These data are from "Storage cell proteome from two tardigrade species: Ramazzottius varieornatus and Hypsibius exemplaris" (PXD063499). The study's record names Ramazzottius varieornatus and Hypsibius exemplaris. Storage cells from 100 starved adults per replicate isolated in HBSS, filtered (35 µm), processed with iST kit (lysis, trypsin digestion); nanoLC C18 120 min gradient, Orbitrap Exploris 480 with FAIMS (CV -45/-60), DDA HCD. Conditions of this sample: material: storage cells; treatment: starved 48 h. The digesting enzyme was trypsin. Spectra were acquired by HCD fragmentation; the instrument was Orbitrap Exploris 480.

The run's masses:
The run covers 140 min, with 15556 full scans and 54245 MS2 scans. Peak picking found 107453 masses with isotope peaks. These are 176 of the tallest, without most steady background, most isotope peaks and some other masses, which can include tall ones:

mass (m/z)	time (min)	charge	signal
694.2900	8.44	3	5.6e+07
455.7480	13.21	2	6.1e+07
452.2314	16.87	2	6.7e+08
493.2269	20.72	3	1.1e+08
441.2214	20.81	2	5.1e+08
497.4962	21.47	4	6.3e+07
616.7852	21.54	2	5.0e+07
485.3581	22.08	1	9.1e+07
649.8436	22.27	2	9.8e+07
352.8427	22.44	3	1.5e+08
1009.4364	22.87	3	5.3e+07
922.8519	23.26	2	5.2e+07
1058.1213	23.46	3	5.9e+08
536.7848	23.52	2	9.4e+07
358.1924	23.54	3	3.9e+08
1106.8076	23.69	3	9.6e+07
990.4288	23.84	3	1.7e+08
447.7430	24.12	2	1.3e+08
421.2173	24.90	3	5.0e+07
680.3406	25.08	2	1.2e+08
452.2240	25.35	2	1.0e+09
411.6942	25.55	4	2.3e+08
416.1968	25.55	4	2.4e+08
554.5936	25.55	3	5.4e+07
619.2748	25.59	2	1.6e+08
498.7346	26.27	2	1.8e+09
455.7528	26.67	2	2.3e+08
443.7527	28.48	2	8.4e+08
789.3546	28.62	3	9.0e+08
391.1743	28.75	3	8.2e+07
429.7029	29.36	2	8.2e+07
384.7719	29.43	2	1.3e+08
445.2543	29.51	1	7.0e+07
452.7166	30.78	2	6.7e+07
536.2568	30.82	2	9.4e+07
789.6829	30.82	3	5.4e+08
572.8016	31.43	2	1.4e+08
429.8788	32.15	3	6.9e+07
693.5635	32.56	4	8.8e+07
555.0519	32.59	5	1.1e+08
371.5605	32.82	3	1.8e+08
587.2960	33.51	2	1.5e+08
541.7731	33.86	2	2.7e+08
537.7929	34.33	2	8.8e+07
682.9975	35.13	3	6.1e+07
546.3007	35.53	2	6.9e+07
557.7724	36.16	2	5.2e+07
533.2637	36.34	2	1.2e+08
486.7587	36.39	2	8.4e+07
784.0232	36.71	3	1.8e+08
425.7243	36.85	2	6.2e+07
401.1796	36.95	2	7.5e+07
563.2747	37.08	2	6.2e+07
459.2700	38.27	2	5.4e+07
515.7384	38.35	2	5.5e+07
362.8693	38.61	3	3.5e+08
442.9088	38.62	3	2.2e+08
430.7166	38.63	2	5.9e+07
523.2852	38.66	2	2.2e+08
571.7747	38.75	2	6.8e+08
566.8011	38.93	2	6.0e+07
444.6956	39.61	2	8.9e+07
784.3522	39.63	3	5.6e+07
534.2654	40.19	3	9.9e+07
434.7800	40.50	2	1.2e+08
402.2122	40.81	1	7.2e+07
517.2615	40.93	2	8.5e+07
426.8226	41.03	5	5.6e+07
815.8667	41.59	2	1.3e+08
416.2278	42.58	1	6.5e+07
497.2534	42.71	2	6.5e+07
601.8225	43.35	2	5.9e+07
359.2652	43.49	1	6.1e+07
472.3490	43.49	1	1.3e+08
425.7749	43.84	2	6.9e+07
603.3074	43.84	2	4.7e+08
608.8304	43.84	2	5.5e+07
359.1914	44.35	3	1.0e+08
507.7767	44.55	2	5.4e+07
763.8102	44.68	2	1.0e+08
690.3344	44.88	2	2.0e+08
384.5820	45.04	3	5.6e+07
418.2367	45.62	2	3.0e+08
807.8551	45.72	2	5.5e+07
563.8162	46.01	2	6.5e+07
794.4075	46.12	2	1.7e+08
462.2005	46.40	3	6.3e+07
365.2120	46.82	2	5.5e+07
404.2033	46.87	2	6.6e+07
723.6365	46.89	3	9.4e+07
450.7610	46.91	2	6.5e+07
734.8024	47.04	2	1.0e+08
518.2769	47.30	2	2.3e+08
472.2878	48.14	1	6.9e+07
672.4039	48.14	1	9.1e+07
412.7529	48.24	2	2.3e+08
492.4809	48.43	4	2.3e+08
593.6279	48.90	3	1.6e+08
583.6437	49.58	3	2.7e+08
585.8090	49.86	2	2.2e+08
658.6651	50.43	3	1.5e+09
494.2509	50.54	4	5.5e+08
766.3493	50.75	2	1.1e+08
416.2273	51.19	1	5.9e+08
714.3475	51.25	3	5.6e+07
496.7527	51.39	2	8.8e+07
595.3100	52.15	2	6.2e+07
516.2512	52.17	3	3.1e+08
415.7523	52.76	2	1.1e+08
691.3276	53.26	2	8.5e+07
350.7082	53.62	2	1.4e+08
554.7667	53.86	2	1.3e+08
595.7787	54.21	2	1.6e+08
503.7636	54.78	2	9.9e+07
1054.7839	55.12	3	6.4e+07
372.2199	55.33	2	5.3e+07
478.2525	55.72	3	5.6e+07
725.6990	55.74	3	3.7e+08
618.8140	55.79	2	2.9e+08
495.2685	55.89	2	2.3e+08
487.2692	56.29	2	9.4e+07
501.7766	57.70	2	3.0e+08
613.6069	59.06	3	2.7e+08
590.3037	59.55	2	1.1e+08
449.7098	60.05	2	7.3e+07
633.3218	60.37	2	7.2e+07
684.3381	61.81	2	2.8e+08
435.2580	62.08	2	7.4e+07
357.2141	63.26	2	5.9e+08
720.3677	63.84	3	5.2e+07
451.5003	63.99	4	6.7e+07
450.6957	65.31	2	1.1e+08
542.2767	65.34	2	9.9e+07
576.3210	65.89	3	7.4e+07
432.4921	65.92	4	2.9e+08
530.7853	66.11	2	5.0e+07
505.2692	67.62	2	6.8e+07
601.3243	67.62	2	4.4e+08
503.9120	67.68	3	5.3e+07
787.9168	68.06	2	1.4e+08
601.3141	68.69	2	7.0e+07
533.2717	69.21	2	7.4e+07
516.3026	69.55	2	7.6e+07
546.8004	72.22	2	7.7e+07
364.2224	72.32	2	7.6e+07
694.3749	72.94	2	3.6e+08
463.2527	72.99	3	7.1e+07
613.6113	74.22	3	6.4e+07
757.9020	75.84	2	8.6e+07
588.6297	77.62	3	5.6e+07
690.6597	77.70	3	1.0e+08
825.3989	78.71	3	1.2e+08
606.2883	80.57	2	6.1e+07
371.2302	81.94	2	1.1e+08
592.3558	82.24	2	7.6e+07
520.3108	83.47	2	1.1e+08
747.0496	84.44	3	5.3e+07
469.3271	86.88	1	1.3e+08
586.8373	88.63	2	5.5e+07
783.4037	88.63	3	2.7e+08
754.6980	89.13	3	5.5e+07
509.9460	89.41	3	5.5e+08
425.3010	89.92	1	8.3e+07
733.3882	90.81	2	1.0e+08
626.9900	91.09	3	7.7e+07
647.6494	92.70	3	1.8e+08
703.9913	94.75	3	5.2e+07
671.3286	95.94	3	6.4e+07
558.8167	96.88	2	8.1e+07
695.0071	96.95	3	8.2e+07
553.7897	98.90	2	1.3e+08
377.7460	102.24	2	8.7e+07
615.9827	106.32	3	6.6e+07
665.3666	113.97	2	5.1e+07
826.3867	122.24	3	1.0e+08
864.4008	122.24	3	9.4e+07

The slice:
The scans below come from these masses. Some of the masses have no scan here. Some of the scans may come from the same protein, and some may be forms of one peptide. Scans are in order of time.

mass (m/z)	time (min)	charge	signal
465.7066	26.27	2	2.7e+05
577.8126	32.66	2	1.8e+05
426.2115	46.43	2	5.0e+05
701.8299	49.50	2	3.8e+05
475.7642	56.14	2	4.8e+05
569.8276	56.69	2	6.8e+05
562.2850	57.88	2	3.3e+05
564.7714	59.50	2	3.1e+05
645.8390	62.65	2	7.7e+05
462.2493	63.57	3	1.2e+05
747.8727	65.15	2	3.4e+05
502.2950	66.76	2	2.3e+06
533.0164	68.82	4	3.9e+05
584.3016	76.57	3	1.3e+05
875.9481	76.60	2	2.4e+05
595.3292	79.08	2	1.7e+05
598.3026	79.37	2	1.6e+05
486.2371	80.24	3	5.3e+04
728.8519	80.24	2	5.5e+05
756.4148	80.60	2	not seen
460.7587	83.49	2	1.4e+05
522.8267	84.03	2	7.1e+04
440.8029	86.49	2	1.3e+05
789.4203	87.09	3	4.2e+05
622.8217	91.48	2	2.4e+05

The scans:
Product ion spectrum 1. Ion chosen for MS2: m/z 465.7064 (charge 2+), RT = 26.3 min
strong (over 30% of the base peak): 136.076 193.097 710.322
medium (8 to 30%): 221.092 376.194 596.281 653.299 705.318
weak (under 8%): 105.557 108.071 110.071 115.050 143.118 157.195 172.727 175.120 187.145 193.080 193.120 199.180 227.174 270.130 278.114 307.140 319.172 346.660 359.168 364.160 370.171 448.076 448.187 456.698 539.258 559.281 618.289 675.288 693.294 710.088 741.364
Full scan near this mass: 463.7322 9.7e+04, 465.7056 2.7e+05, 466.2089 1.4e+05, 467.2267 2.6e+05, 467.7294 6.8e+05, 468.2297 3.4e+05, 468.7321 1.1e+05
Fragment matches: 175.120 (y1 +R); 319.172 (y3 +GS); 376.194 (y4 +G); 539.258 (y5 +Y); 270.130 (y5++); 596.281 (y6 +G); 653.299 (y7 +G); 710.322 (y8 +G); 221.092 (b2 +GY); 278.114 (b3 +G); 359.168 (y4-NH3); 693.294 (y8-NH3); 346.660 (y8-H2O++); 193.097 (a2); 456.698 (precursor-H2O++); 115.050 (int GG); 136.076 (imm(Y))
Rank 1: GYGGGYGGSR (99%)
From: CCHC-type domain-containing protein (RvY_06008-1, A0A1D1V5V5)

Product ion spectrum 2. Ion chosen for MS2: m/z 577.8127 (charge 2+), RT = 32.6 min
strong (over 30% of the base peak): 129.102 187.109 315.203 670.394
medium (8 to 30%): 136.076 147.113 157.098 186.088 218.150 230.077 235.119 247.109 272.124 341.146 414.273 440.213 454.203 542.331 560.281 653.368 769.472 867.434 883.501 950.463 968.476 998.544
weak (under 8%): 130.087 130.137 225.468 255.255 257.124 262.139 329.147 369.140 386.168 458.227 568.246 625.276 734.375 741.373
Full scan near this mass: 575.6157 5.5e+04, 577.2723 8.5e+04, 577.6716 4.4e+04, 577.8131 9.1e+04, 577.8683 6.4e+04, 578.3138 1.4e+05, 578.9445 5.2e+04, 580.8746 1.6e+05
Fragment matches: 147.113 (y1 +K); 218.150 (y2 +A); 315.203 (y3 +P); 414.273 (y4 +V); 542.331 (y5 +Q); 670.394 (y6 +Q); 883.501 (y8 +NV); 998.544 (y9 +D); 157.098 (b2 +GV); 272.124 (b3 +D); 386.168 (b4 +N); 130.087 (y1-NH3); 653.368 (y6-NH3); 369.140 (b4-NH3); 129.102 (a2); 230.077 (int DN); 257.124 (int QQ); 329.147 (int VDN)
Rank 1: GVDNVQQVPAK (99%)
From: VIT domain-containing protein (RvY_02204-1, A0A1D1UMP0)

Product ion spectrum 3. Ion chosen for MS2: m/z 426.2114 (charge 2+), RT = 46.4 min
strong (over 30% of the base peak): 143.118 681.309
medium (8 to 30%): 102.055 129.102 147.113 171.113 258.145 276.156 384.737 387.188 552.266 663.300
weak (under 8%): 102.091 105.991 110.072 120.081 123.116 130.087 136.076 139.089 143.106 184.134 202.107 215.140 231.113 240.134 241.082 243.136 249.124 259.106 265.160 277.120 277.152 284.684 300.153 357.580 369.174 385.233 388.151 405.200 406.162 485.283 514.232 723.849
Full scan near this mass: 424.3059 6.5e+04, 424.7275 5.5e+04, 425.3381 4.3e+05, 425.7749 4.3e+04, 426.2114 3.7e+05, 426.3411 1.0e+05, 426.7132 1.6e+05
Fragment matches: 147.113 (y1 +K); 276.156 (y2 +E); 405.200 (y3 +E); 552.266 (y4 +F); 681.309 (y5 +E); 171.113 (b2 +GL); 300.153 (b3 +E); 129.102 (y1-H2O); 130.087 (y1-NH3); 258.145 (y2-H2O); 387.188 (y3-H2O); 663.300 (y5-H2O); 143.118 (a2); 249.124 (int EF-CO); 259.106 (int EF-H2O); 277.120 (int EF); 388.151 (int EFE-H2O); 406.162 (int EFE); 102.055 (imm(E)); 120.081 (imm(F))
Rank 1: GLEFEEK (98%)
From: Succinate--CoA ligase [GDP-forming] subunit beta, mitochondrial (RvY_05552-1, A0A1D1UZ19)

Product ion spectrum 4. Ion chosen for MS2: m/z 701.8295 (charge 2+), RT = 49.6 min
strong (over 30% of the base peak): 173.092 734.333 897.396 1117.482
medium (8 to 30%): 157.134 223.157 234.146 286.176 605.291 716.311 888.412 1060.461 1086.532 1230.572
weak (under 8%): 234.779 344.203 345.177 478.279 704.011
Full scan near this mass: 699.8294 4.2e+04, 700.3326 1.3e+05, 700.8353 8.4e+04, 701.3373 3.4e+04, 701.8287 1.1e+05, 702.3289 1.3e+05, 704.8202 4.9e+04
Fragment matches: 234.146 (y2 +SK); 605.291 (y5 +NEQ); 734.333 (y6 +E); 897.396 (y7 +Y); 1060.461 (y8 +Y); 1117.482 (y9 +G); 1230.572 (y10 +L); 173.092 (b2 +TA); 286.176 (b3 +L); 345.177 (y3-NH3)
Rank 1: TALGYYENEQSK (99%)
From: Uncharacterized protein (RvY_05835-1, A0A1D1UWF1)

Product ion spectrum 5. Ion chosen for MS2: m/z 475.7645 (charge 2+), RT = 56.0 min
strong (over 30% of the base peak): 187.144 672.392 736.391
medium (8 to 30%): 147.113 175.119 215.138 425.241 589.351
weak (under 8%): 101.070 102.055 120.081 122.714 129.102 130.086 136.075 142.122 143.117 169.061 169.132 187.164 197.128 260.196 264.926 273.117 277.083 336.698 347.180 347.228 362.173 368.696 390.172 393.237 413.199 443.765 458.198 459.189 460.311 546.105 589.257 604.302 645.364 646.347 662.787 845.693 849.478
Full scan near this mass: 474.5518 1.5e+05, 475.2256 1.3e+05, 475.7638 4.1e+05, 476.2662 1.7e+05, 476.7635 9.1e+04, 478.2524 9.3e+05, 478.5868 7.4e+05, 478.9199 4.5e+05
Fragment matches: 147.113 (y1 +K); 260.196 (y2 +L); 347.228 (y3 +S); 460.311 (y4 +L); 589.351 (y5 +E); 736.391 (y6 +M[Oxidation]); 368.696 (y6++); 849.478 (y7 +I); 425.241 (y7++); 215.138 (b2 +TI); 362.173 (b3 +M[Oxidation]); 604.302 (b5 +EL); 129.102 (y1-H2O); 130.086 (y1-NH3); 672.392 (y6-CH4SO); 336.698 (y6-CH4SO++); 197.128 (b2-H2O); 187.144 (a2); 443.765 (precursor-CH4SO++); 277.083 (int M[Oxidation]E); 390.172 (int IM[Oxidation]E); 102.055 (imm(E))
Rank 1: TIM[Oxidation]ELSLK (99%)
From: VIT domain-containing protein (RvY_02204-1, A0A1D1UMP0)

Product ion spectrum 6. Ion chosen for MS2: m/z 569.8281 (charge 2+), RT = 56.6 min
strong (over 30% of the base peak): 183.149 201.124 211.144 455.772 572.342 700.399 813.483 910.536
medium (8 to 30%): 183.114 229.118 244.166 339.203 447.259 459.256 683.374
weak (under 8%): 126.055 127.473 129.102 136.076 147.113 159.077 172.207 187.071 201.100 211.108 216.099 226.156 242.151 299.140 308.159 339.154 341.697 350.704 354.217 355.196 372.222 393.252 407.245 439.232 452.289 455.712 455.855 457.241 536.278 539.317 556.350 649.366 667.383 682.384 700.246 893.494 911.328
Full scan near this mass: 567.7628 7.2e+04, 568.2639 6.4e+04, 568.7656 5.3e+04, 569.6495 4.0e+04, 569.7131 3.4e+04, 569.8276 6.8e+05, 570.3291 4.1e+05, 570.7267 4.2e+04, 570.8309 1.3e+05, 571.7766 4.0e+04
Fragment matches: 147.113 (y1 +K); 244.166 (y2 +P); 372.222 (y3 +Q); 459.256 (y4 +S); 572.342 (y5 +L); 700.399 (y6 +Q); 350.704 (y6++); 813.483 (y7 +I); 407.245 (y7++); 910.536 (y8 +P); 455.772 (y8++); 229.118 (b2 +EV); 129.102 (y1-H2O); 226.156 (y2-H2O); 355.196 (y3-NH3); 682.384 (y6-H2O); 683.374 (y6-NH3); 341.697 (y6-H2O++); 447.259 (y8-NH3++); 211.108 (b2-H2O); 308.159 (b3-H2O); 201.124 (a2); 183.149 (int PI-CO); 211.144 (int PI); 216.099 (int SQ); 242.151 (int IQ); 339.203 (int PIQ); 452.289 (int PIQL); 457.241 (int QLSQ); 539.317 (int PIQLS)
Rank 1: EVPIQLSQPK (99%)
From: VIT domain-containing protein (RvY_02204-1, A0A1D1UMP0)

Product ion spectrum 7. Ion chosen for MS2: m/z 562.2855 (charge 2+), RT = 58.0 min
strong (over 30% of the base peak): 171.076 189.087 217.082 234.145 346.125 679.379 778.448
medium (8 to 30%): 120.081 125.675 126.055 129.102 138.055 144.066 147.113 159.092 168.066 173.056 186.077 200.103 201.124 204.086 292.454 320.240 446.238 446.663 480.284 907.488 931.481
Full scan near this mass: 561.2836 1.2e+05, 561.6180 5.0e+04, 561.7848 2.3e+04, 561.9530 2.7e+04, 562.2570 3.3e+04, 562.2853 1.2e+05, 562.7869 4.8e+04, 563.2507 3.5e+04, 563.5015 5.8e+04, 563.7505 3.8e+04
Fragment matches: 147.113 (y1 +K); 234.145 (y2 +S); 480.284 (y4 +FV); 679.379 (y6 +AQ); 778.448 (y7 +V); 907.488 (y8 +E); 217.082 (b2 +TD); 346.125 (b3 +E); 129.102 (y1-H2O); 189.087 (a2); 200.103 (int AQ); 446.238 (int VAQF); 120.081 (imm(F))
Rank 1: TDEVAQFVSK (99%)
From: Succinate--CoA ligase [GDP-forming] subunit beta, mitochondrial (RvY_05552-1, A0A1D1UZ19)

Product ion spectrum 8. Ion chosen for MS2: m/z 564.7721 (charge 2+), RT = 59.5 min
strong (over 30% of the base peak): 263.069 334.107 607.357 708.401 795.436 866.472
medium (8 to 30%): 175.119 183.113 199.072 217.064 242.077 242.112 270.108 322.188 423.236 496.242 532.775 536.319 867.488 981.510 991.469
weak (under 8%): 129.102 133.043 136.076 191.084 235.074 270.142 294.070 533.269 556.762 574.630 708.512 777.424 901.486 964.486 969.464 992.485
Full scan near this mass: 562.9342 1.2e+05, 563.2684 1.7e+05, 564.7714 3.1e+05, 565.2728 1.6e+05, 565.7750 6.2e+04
Fragment matches: 175.119 (y1 +R); 322.188 (y2 +F); 423.236 (y3 +T); 536.319 (y4 +L); 607.357 (y5 +A); 708.401 (y6 +T); 795.436 (y7 +S); 866.472 (y8 +A); 981.510 (y9 +D); 263.069 (b2 +M[Oxidation]D); 334.107 (b3 +A); 777.424 (y7-H2O); 199.072 (b2-CH4SO); 270.108 (b3-CH4SO); 235.074 (a2); 532.775 (precursor-CH4SO++)
Rank 1: M[Oxidation]DASTALTFR (99%)
From: Uncharacterized protein (RvY_05835-1, A0A1D1UWF1)

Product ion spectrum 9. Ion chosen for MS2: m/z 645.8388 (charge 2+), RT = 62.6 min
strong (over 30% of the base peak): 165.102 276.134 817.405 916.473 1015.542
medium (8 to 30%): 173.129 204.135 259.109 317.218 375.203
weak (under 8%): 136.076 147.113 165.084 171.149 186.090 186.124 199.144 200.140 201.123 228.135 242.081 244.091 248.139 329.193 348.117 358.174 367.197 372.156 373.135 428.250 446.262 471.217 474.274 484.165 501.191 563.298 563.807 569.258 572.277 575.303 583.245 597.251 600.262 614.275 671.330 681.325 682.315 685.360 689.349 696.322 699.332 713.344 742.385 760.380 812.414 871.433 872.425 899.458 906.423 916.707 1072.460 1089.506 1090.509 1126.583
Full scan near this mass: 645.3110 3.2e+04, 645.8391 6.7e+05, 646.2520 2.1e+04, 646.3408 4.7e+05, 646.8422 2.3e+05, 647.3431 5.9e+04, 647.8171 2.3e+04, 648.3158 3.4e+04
Fragment matches: 147.113 (y1 +K); 204.135 (y2 +G); 317.218 (y3 +I); 446.262 (y4 +E); 575.303 (y5 +E); 689.349 (y6 +N); 760.380 (y7 +A); 817.405 (y8 +G); 916.473 (y9 +V); 1015.542 (y10 +V); 276.134 (b2 +FQ); 375.203 (b3 +V); 474.274 (b4 +V); 186.124 (y2-H2O); 428.250 (y4-H2O); 671.330 (y6-H2O); 1126.583 (y11-NH3); 563.298 (y11-H2O++); 259.109 (b2-NH3); 358.174 (b3-NH3); 248.139 (a2); 171.149 (int VV-CO); 199.144 (int VV); 200.140 (int QV-CO); 228.135 (int QV); 244.091 (int NE); 373.135 (int NEE)
Rank 1: FQVVGANEEIGK (99%)
From: Succinate--CoA ligase [GDP-forming] subunit beta, mitochondrial (RvY_05552-1, A0A1D1UZ19)

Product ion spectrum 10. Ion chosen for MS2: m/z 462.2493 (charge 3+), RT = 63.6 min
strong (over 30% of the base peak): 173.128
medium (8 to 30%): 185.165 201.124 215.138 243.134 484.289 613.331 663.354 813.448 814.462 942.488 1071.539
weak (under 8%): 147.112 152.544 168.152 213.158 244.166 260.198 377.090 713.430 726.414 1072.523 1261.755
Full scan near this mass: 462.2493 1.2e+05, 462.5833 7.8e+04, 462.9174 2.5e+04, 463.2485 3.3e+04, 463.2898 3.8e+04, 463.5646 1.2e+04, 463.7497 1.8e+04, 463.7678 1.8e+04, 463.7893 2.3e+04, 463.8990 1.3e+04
Fragment matches: 147.112 (y1 +K); 260.198 (y2 +I); 484.289 (y4 +SH); 613.331 (y5 +E); 726.414 (y6 +L); 813.448 (y7 +S); 942.488 (y8 +E); 1071.539 (y9 +E); 201.124 (b2 +TV); 173.128 (a2); 185.165 (int VL-CO); 213.158 (int VL); 215.138 (int LE-CO); 243.134 (int LE)
Rank 1: TVLEESLESHIK (99%)
From: Cytochrome P450 (RvY_04126, A0A1D1UW68)

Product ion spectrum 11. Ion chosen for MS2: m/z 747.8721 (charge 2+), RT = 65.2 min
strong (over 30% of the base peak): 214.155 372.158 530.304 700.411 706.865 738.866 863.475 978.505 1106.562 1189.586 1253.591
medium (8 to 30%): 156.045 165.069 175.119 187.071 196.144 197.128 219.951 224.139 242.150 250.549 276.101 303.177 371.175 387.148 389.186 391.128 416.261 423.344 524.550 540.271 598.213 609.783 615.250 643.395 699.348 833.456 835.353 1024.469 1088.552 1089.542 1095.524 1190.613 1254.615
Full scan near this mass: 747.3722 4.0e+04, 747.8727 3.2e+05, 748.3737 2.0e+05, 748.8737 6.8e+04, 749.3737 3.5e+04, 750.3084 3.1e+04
Fragment matches: 175.119 (y1 +R); 303.177 (y2 +Q); 416.261 (y3 +I); 530.304 (y4 +N); 643.395 (y5 +I); 700.411 (y6 +G); 863.475 (y7 +Y); 978.505 (y8 +D); 1106.562 (y9 +Q); 1253.591 (y10 +M[Oxidation]); 242.150 (b2 +QL); 389.186 (b3 +M[Oxidation]); 1088.552 (y9-H2O); 1089.542 (y9-NH3); 224.139 (b2-H2O); 371.175 (b3-H2O); 372.158 (b3-NH3); 615.250 (b5-NH3); 214.155 (a2); 738.866 (precursor-H2O++); 276.101 (int M[Oxidation]Q); 391.128 (int M[Oxidation]QD)
Rank 1: QLM[Oxidation]QDYGINIQR (99%)
From: Succinate--CoA ligase [GDP-forming] subunit beta, mitochondrial (RvY_05552-1, A0A1D1UZ19)

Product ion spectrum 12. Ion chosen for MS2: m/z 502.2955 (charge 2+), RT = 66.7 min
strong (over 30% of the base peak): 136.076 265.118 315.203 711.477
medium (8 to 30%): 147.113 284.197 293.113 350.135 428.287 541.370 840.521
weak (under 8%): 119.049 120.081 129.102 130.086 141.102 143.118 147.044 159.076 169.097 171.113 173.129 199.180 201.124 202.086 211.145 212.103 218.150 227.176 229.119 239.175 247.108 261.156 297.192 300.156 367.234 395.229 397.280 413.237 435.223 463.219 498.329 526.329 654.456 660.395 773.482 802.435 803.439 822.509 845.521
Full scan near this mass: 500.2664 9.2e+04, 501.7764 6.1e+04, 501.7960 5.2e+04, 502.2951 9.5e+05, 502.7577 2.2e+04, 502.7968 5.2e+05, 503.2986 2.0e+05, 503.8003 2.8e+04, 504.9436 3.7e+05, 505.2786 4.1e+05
Fragment matches: 147.113 (y1 +K); 218.150 (y2 +A); 315.203 (y3 +P); 428.287 (y4 +L); 541.370 (y5 +I); 654.456 (y6 +I); 711.477 (y7 +G); 840.521 (y8 +E); 293.113 (b2 +YE); 350.135 (b3 +G); 463.219 (b4 +I); 129.102 (y1-H2O); 130.086 (y1-NH3); 201.124 (y2-NH3); 297.192 (y3-H2O); 822.509 (y8-H2O); 265.118 (a2); 435.223 (a4); 141.102 (int PA-CO); 143.118 (int GI-CO); 169.097 (int PA); 171.113 (int GI); 199.180 (int II-CO); 211.145 (int LP); 227.176 (int II); 284.197 (int GII); 300.156 (int EGI); 397.280 (int GIIL); 413.237 (int EGII); 136.076 (imm(Y))
Rank 1: YEGIILPAK (99%)
From: 60S ribosomal protein L11 (RvY_17174-1, A0A1D1W579)

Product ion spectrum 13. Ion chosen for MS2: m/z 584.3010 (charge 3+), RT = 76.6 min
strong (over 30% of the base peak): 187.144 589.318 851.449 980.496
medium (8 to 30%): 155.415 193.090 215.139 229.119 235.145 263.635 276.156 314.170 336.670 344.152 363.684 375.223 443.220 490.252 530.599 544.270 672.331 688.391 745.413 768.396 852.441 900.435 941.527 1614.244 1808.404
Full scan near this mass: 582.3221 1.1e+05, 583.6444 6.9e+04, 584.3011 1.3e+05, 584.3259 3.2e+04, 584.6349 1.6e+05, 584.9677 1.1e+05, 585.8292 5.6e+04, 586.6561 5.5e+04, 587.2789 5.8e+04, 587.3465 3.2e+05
Fragment matches: 276.156 (y2 +EK); 375.223 (y3 +V); 490.252 (y4 +D); 589.318 (y5 +V); 688.391 (y6 +V); 851.449 (y7 +Y); 980.496 (y8 +E); 215.139 (b2 +TI); 544.270 (b5 +NSQ); 672.331 (b6 +Q); 900.435 (b8 +VE); 187.144 (a2); 229.119 (int VE); 314.170 (int VVD)
Rank 1: TINSQQVEYVVDVEK (99%)
From: Uncharacterized protein (RvY_05835-1, A0A1D1UWF1)

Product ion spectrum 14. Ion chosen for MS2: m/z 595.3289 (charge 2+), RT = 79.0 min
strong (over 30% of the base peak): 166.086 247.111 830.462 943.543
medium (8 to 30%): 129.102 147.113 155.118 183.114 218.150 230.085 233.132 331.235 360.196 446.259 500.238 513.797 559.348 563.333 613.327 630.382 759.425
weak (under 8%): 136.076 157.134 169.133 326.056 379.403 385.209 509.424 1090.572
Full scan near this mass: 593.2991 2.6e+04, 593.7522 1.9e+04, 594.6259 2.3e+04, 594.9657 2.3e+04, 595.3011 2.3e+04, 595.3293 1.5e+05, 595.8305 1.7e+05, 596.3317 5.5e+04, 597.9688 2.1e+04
Fragment matches: 147.113 (y1 +K); 218.150 (y2 +A); 331.235 (y3 +I); 446.259 (y4 +D); 559.348 (y5 +L); 630.382 (y6 +A); 759.425 (y7 +E); 830.462 (y8 +A); 943.543 (y9 +I); 1090.572 (y10 +M[Oxidation]); 247.111 (b2 +VM[Oxidation]); 360.196 (b3 +I); 129.102 (y1-H2O); 183.114 (b2-CH4SO); 563.333 (precursor-CH4SO++); 385.209 (int IAEA)
Rank 1: VM[Oxidation]IAEALDIAK (99%)
From: Succinate--CoA ligase [GDP-forming] subunit beta, mitochondrial (RvY_05552-1, A0A1D1UZ19)

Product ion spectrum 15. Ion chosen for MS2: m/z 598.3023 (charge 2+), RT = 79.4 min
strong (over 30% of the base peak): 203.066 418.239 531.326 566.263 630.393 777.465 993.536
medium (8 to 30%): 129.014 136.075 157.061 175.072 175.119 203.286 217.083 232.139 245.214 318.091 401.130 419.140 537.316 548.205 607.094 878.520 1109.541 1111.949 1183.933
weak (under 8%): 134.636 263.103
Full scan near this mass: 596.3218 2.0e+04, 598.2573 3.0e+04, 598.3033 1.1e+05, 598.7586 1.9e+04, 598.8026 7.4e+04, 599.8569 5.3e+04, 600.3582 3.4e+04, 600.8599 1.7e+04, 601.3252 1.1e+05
Fragment matches: 175.119 (y1 +R); 232.139 (y2 +G); 418.239 (y4 +SV); 531.326 (y5 +L); 630.393 (y6 +V); 777.465 (y7 +F); 878.520 (y8 +T); 993.536 (y9 +D); 203.066 (b2 +SD); 318.091 (b3 +D); 419.140 (b4 +T); 401.130 (b4-H2O); 548.205 (b5-H2O); 175.072 (a2); 217.083 (int DT)
Rank 1: SDDTFVLSVGR (99%)
From: VIT domain-containing protein (RvY_02204-1, A0A1D1UMP0)

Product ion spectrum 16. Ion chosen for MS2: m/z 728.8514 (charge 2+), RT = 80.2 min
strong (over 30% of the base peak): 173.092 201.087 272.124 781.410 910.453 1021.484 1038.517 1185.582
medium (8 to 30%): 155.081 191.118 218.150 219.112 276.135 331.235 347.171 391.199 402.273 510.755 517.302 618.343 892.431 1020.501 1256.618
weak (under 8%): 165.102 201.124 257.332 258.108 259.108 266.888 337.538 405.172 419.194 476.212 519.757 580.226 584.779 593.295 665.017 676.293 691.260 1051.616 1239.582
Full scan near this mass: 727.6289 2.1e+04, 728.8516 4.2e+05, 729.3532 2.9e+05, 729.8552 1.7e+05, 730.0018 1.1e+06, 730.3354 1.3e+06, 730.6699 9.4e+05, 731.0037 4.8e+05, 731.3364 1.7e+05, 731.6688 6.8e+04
Fragment matches: 218.150 (y2 +AK); 331.235 (y3 +L); 402.273 (y4 +A); 517.302 (y5 +D); 618.343 (y6 +T); 781.410 (y7 +Y); 910.453 (y8 +E); 1038.517 (y9 +Q); 519.757 (y9++); 1185.582 (y10 +F); 593.295 (y10++); 1256.618 (y11 +A); 201.087 (b2 +AE); 272.124 (b3 +A); 419.194 (b4 +F); 676.293 (b6 +QE); 201.124 (y2-NH3); 1020.501 (y9-H2O); 1021.484 (y9-NH3); 510.755 (y9-H2O++); 584.779 (y10-NH3++); 1239.582 (y11-NH3); 173.092 (a2); 391.199 (a4); 191.118 (int AF-CO); 219.112 (int AF); 258.108 (int QE); 276.135 (int FQ); 347.171 (int AFQ); 476.212 (int EAFQ)
Rank 1: AEAFQEYTDALAK (99%)
From: VIT domain-containing protein (RvY_02204-1, A0A1D1UMP0)

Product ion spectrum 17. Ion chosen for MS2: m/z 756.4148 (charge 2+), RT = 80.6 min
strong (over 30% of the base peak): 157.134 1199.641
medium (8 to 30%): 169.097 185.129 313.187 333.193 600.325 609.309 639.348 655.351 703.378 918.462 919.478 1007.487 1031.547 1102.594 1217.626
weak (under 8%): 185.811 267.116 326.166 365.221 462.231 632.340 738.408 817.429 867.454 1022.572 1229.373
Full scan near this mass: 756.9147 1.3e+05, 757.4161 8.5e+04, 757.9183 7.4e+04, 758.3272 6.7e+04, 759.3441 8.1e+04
Fragment matches: 333.193 (y2 +WK); 462.231 (y3 +E); 632.340 (y5 +AV); 703.378 (y6 +A); 817.429 (y7 +N); 918.462 (y8 +T); 1031.547 (y9 +I); 1102.594 (y10 +A); 1199.641 (y11 +P); 600.325 (y11++); 185.129 (b2 +AL); 313.187 (b3 +Q); 655.351 (y12-H2O++); 157.134 (a2); 169.097 (int PA)
Rank 1: ALQPAITNAAVEWK (99%)
From: VIT domain-containing protein (RvY_02204-1, A0A1D1UMP0)

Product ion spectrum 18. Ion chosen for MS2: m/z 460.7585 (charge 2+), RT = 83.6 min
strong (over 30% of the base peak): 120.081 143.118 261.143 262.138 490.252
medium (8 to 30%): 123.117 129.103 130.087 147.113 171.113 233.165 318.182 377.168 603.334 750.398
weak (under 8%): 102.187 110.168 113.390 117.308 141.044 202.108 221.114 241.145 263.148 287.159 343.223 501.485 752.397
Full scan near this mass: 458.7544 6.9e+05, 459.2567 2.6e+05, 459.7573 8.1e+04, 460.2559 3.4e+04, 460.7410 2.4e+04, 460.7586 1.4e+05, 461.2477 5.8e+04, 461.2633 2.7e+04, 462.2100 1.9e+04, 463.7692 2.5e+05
Fragment matches: 147.113 (y1 +K); 262.138 (y2 +D); 377.168 (y3 +D); 490.252 (y4 +I); 603.334 (y5 +I); 750.398 (y6 +F); 171.113 (b2 +GL); 318.182 (b3 +F); 129.103 (y1-H2O); 130.087 (y1-NH3); 143.118 (a2); 120.081 (imm(F))
Rank 1: GLFIIDDK (65%) or GLFLIDDK (30%)

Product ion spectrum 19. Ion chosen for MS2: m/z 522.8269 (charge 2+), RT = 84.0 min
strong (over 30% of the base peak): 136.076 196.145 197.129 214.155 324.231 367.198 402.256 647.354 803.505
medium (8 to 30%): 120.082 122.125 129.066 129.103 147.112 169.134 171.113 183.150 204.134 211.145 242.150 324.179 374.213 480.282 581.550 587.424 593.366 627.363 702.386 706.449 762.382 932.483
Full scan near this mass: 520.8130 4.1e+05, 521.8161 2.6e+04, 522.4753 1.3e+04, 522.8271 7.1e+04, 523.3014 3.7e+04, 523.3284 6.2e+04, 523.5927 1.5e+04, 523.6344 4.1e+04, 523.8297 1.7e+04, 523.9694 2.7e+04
Fragment matches: 147.112 (y1 +K); 204.134 (y2 +G); 367.198 (y3 +Y); 480.282 (y4 +I); 593.366 (y5 +I); 706.449 (y6 +L); 803.505 (y7 +P); 402.256 (y7++); 242.150 (b2 +QL); 129.103 (y1-H2O); 214.155 (a2); 183.150 (int LP-CO); 211.145 (int LP); 324.231 (int LPL); 136.076 (imm(Y))
Rank 1: QLPLIIYGK (99%)
From: Uncharacterized protein (RvY_05835-1, A0A1D1UWF1)

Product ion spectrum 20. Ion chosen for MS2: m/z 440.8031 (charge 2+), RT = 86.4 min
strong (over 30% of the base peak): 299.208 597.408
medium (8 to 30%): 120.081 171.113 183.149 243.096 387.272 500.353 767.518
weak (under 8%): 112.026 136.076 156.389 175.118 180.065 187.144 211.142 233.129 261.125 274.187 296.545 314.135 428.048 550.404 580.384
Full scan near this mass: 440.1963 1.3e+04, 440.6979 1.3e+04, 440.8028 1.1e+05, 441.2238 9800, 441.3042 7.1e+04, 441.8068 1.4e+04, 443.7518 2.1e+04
Fragment matches: 175.118 (y1 +R); 274.187 (y2 +V); 387.272 (y3 +I); 500.353 (y4 +L); 597.408 (y5 +P); 299.208 (y5++); 767.518 (y7 +GI); 171.113 (b2 +LG); 580.384 (y5-NH3); 183.149 (int IP-CO); 211.142 (int IP)
Rank 1: LGIPLIVR (99%)
From: Succinate--CoA ligase [GDP-forming] subunit beta, mitochondrial (RvY_05552-1, A0A1D1UZ19)

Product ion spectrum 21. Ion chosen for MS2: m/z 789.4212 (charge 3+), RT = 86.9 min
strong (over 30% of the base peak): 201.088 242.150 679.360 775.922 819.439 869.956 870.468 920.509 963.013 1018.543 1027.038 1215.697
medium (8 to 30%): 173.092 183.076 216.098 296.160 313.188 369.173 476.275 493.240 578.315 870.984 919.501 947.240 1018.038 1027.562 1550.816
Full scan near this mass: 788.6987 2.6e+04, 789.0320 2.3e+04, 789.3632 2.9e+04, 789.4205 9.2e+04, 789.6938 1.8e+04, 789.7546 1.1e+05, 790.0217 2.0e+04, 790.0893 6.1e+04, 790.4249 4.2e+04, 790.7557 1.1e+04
Fragment matches: 476.275 (y4); 819.439 (y7 +TIE); 1215.697 (y11); 1550.816 (y14 +PTH); 775.922 (y14++); 869.956 (y16++ +TS); 919.501 (y17++ +V); 963.013 (y18++ +S); 1027.038 (y19++ +Q); 201.088 (b2 +EA); 1018.038 (y19-H2O++); 1018.543 (y19-NH3++); 183.076 (b2-H2O); 296.160 (b3-H2O); 173.092 (a2); 216.098 (int QS); 242.150 (int IQ); 313.188 (int AIQ)
Rank 1: EAIQSVTSPTHPLSVTIESLEK (90%)
From: VIT domain-containing protein (RvY_02204-1, A0A1D1UMP0)

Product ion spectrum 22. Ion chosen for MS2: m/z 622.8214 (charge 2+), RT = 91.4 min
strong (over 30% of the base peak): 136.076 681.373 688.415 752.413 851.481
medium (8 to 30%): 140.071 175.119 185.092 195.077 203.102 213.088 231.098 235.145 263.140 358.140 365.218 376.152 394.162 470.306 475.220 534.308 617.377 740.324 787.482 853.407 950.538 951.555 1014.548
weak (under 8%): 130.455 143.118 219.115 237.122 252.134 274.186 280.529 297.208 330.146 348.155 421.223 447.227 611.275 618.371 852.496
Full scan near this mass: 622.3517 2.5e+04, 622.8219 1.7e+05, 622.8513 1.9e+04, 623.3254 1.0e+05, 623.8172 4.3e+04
Fragment matches: 175.119 (y1 +R); 274.186 (y2 +V); 421.223 (y3 +M[Oxidation]); 534.308 (y4 +L); 681.373 (y5 +F); 752.413 (y6 +A); 851.481 (y7 +V); 1014.548 (y8 +Y); 231.098 (b2 +ET); 394.162 (b3 +Y); 470.306 (y4-CH4SO); 617.377 (y5-CH4SO); 688.415 (y6-CH4SO); 787.482 (y7-CH4SO); 213.088 (b2-H2O); 376.152 (b3-H2O); 475.220 (b4-H2O); 203.102 (a2); 219.115 (int AF); 235.145 (int YV-CO); 263.140 (int YV); 136.076 (imm(Y))
Rank 1: ETYVAFLM[Oxidation]VR (99%)
From: Succinate--CoA ligase [GDP-forming] subunit beta, mitochondrial (RvY_05552-1, A0A1D1UZ19)

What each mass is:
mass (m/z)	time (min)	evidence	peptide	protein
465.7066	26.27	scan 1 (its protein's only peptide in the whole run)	GYGGGYGGSR	CCHC-type domain-containing protein (A0A1D1V5V5) (rests on one peptide)
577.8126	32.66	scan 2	GVDNVQQVPAK	VIT domain-containing protein (A0A1D1UMP0)
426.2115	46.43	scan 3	GLEFEEK	Succinate--CoA ligase [GDP-forming] subunit beta, mitochondrial (A0A1D1UZ19)
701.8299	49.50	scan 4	TALGYYENEQSK	Uncharacterized protein (A0A1D1UWF1)
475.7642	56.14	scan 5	TIM[Oxidation]ELSLK	VIT domain-containing protein (A0A1D1UMP0)
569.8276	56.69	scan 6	EVPIQLSQPK	VIT domain-containing protein (A0A1D1UMP0)
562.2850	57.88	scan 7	TDEVAQFVSK	Succinate--CoA ligase [GDP-forming] subunit beta, mitochondrial (A0A1D1UZ19)
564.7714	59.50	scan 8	M[Oxidation]DASTALTFR	Uncharacterized protein (A0A1D1UWF1)
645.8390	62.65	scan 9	FQVVGANEEIGK	Succinate--CoA ligase [GDP-forming] subunit beta, mitochondrial (A0A1D1UZ19)
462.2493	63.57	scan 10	TVLEESLESHIK	Cytochrome P450 (A0A1D1UW68)
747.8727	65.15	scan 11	QLM[Oxidation]QDYGINIQR	Succinate--CoA ligase [GDP-forming] subunit beta, mitochondrial (A0A1D1UZ19)
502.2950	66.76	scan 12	YEGIILPAK	60S ribosomal protein L11 (A0A1D1W579)
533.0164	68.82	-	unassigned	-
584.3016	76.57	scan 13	TINSQQVEYVVDVEK	Uncharacterized protein (A0A1D1UWF1)
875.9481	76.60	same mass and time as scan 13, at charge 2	TINSQQVEYVVDVEK	Uncharacterized protein (A0A1D1UWF1)
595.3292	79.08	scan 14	VM[Oxidation]IAEALDIAK	Succinate--CoA ligase [GDP-forming] subunit beta, mitochondrial (A0A1D1UZ19)
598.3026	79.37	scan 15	SDDTFVLSVGR	VIT domain-containing protein (A0A1D1UMP0)
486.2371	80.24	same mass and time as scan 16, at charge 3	AEAFQEYTDALAK	VIT domain-containing protein (A0A1D1UMP0)
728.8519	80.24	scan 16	AEAFQEYTDALAK	VIT domain-containing protein (A0A1D1UMP0)
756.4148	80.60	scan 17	ALQPAITNAAVEWK	VIT domain-containing protein (A0A1D1UMP0)
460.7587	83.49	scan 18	GLFIIDDK (I or L uncertain)	-
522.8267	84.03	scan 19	QLPLIIYGK	Uncharacterized protein (A0A1D1UWF1)
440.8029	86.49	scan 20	LGIPLIVR	Succinate--CoA ligase [GDP-forming] subunit beta, mitochondrial (A0A1D1UZ19)
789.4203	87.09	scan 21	EAIQSVTSPTHPLSVTIESLEK	VIT domain-containing protein (A0A1D1UMP0)
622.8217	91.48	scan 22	ETYVAFLM[Oxidation]VR	Succinate--CoA ligase [GDP-forming] subunit beta, mitochondrial (A0A1D1UZ19)

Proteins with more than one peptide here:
- Scans 2, 5, 6, 15, 16, 17 and 21: 7 peptides of VIT domain-containing protein (RvY_02204-1, A0A1D1UMP0). These scans cover residues 84-96, 109-119, 190-211, 442-466, 569-576 and 607-616 of its 834 residues.
- Scans 3, 7, 9, 11, 14, 20 and 22: 7 peptides of Succinate--CoA ligase [GDP-forming] subunit beta, mitochondrial (RvY_05552-1, A0A1D1UZ19). These scans cover residues 43-66, 112-121, 142-162, 214-220 and 389-396 of its 435 residues.
- Scans 4, 8, 13 and 19: 4 peptides of Uncharacterized protein (RvY_05835-1, A0A1D1UWF1). These scans cover residues 174-185, 246-260, 343-352 and 457-465 of its 603 residues.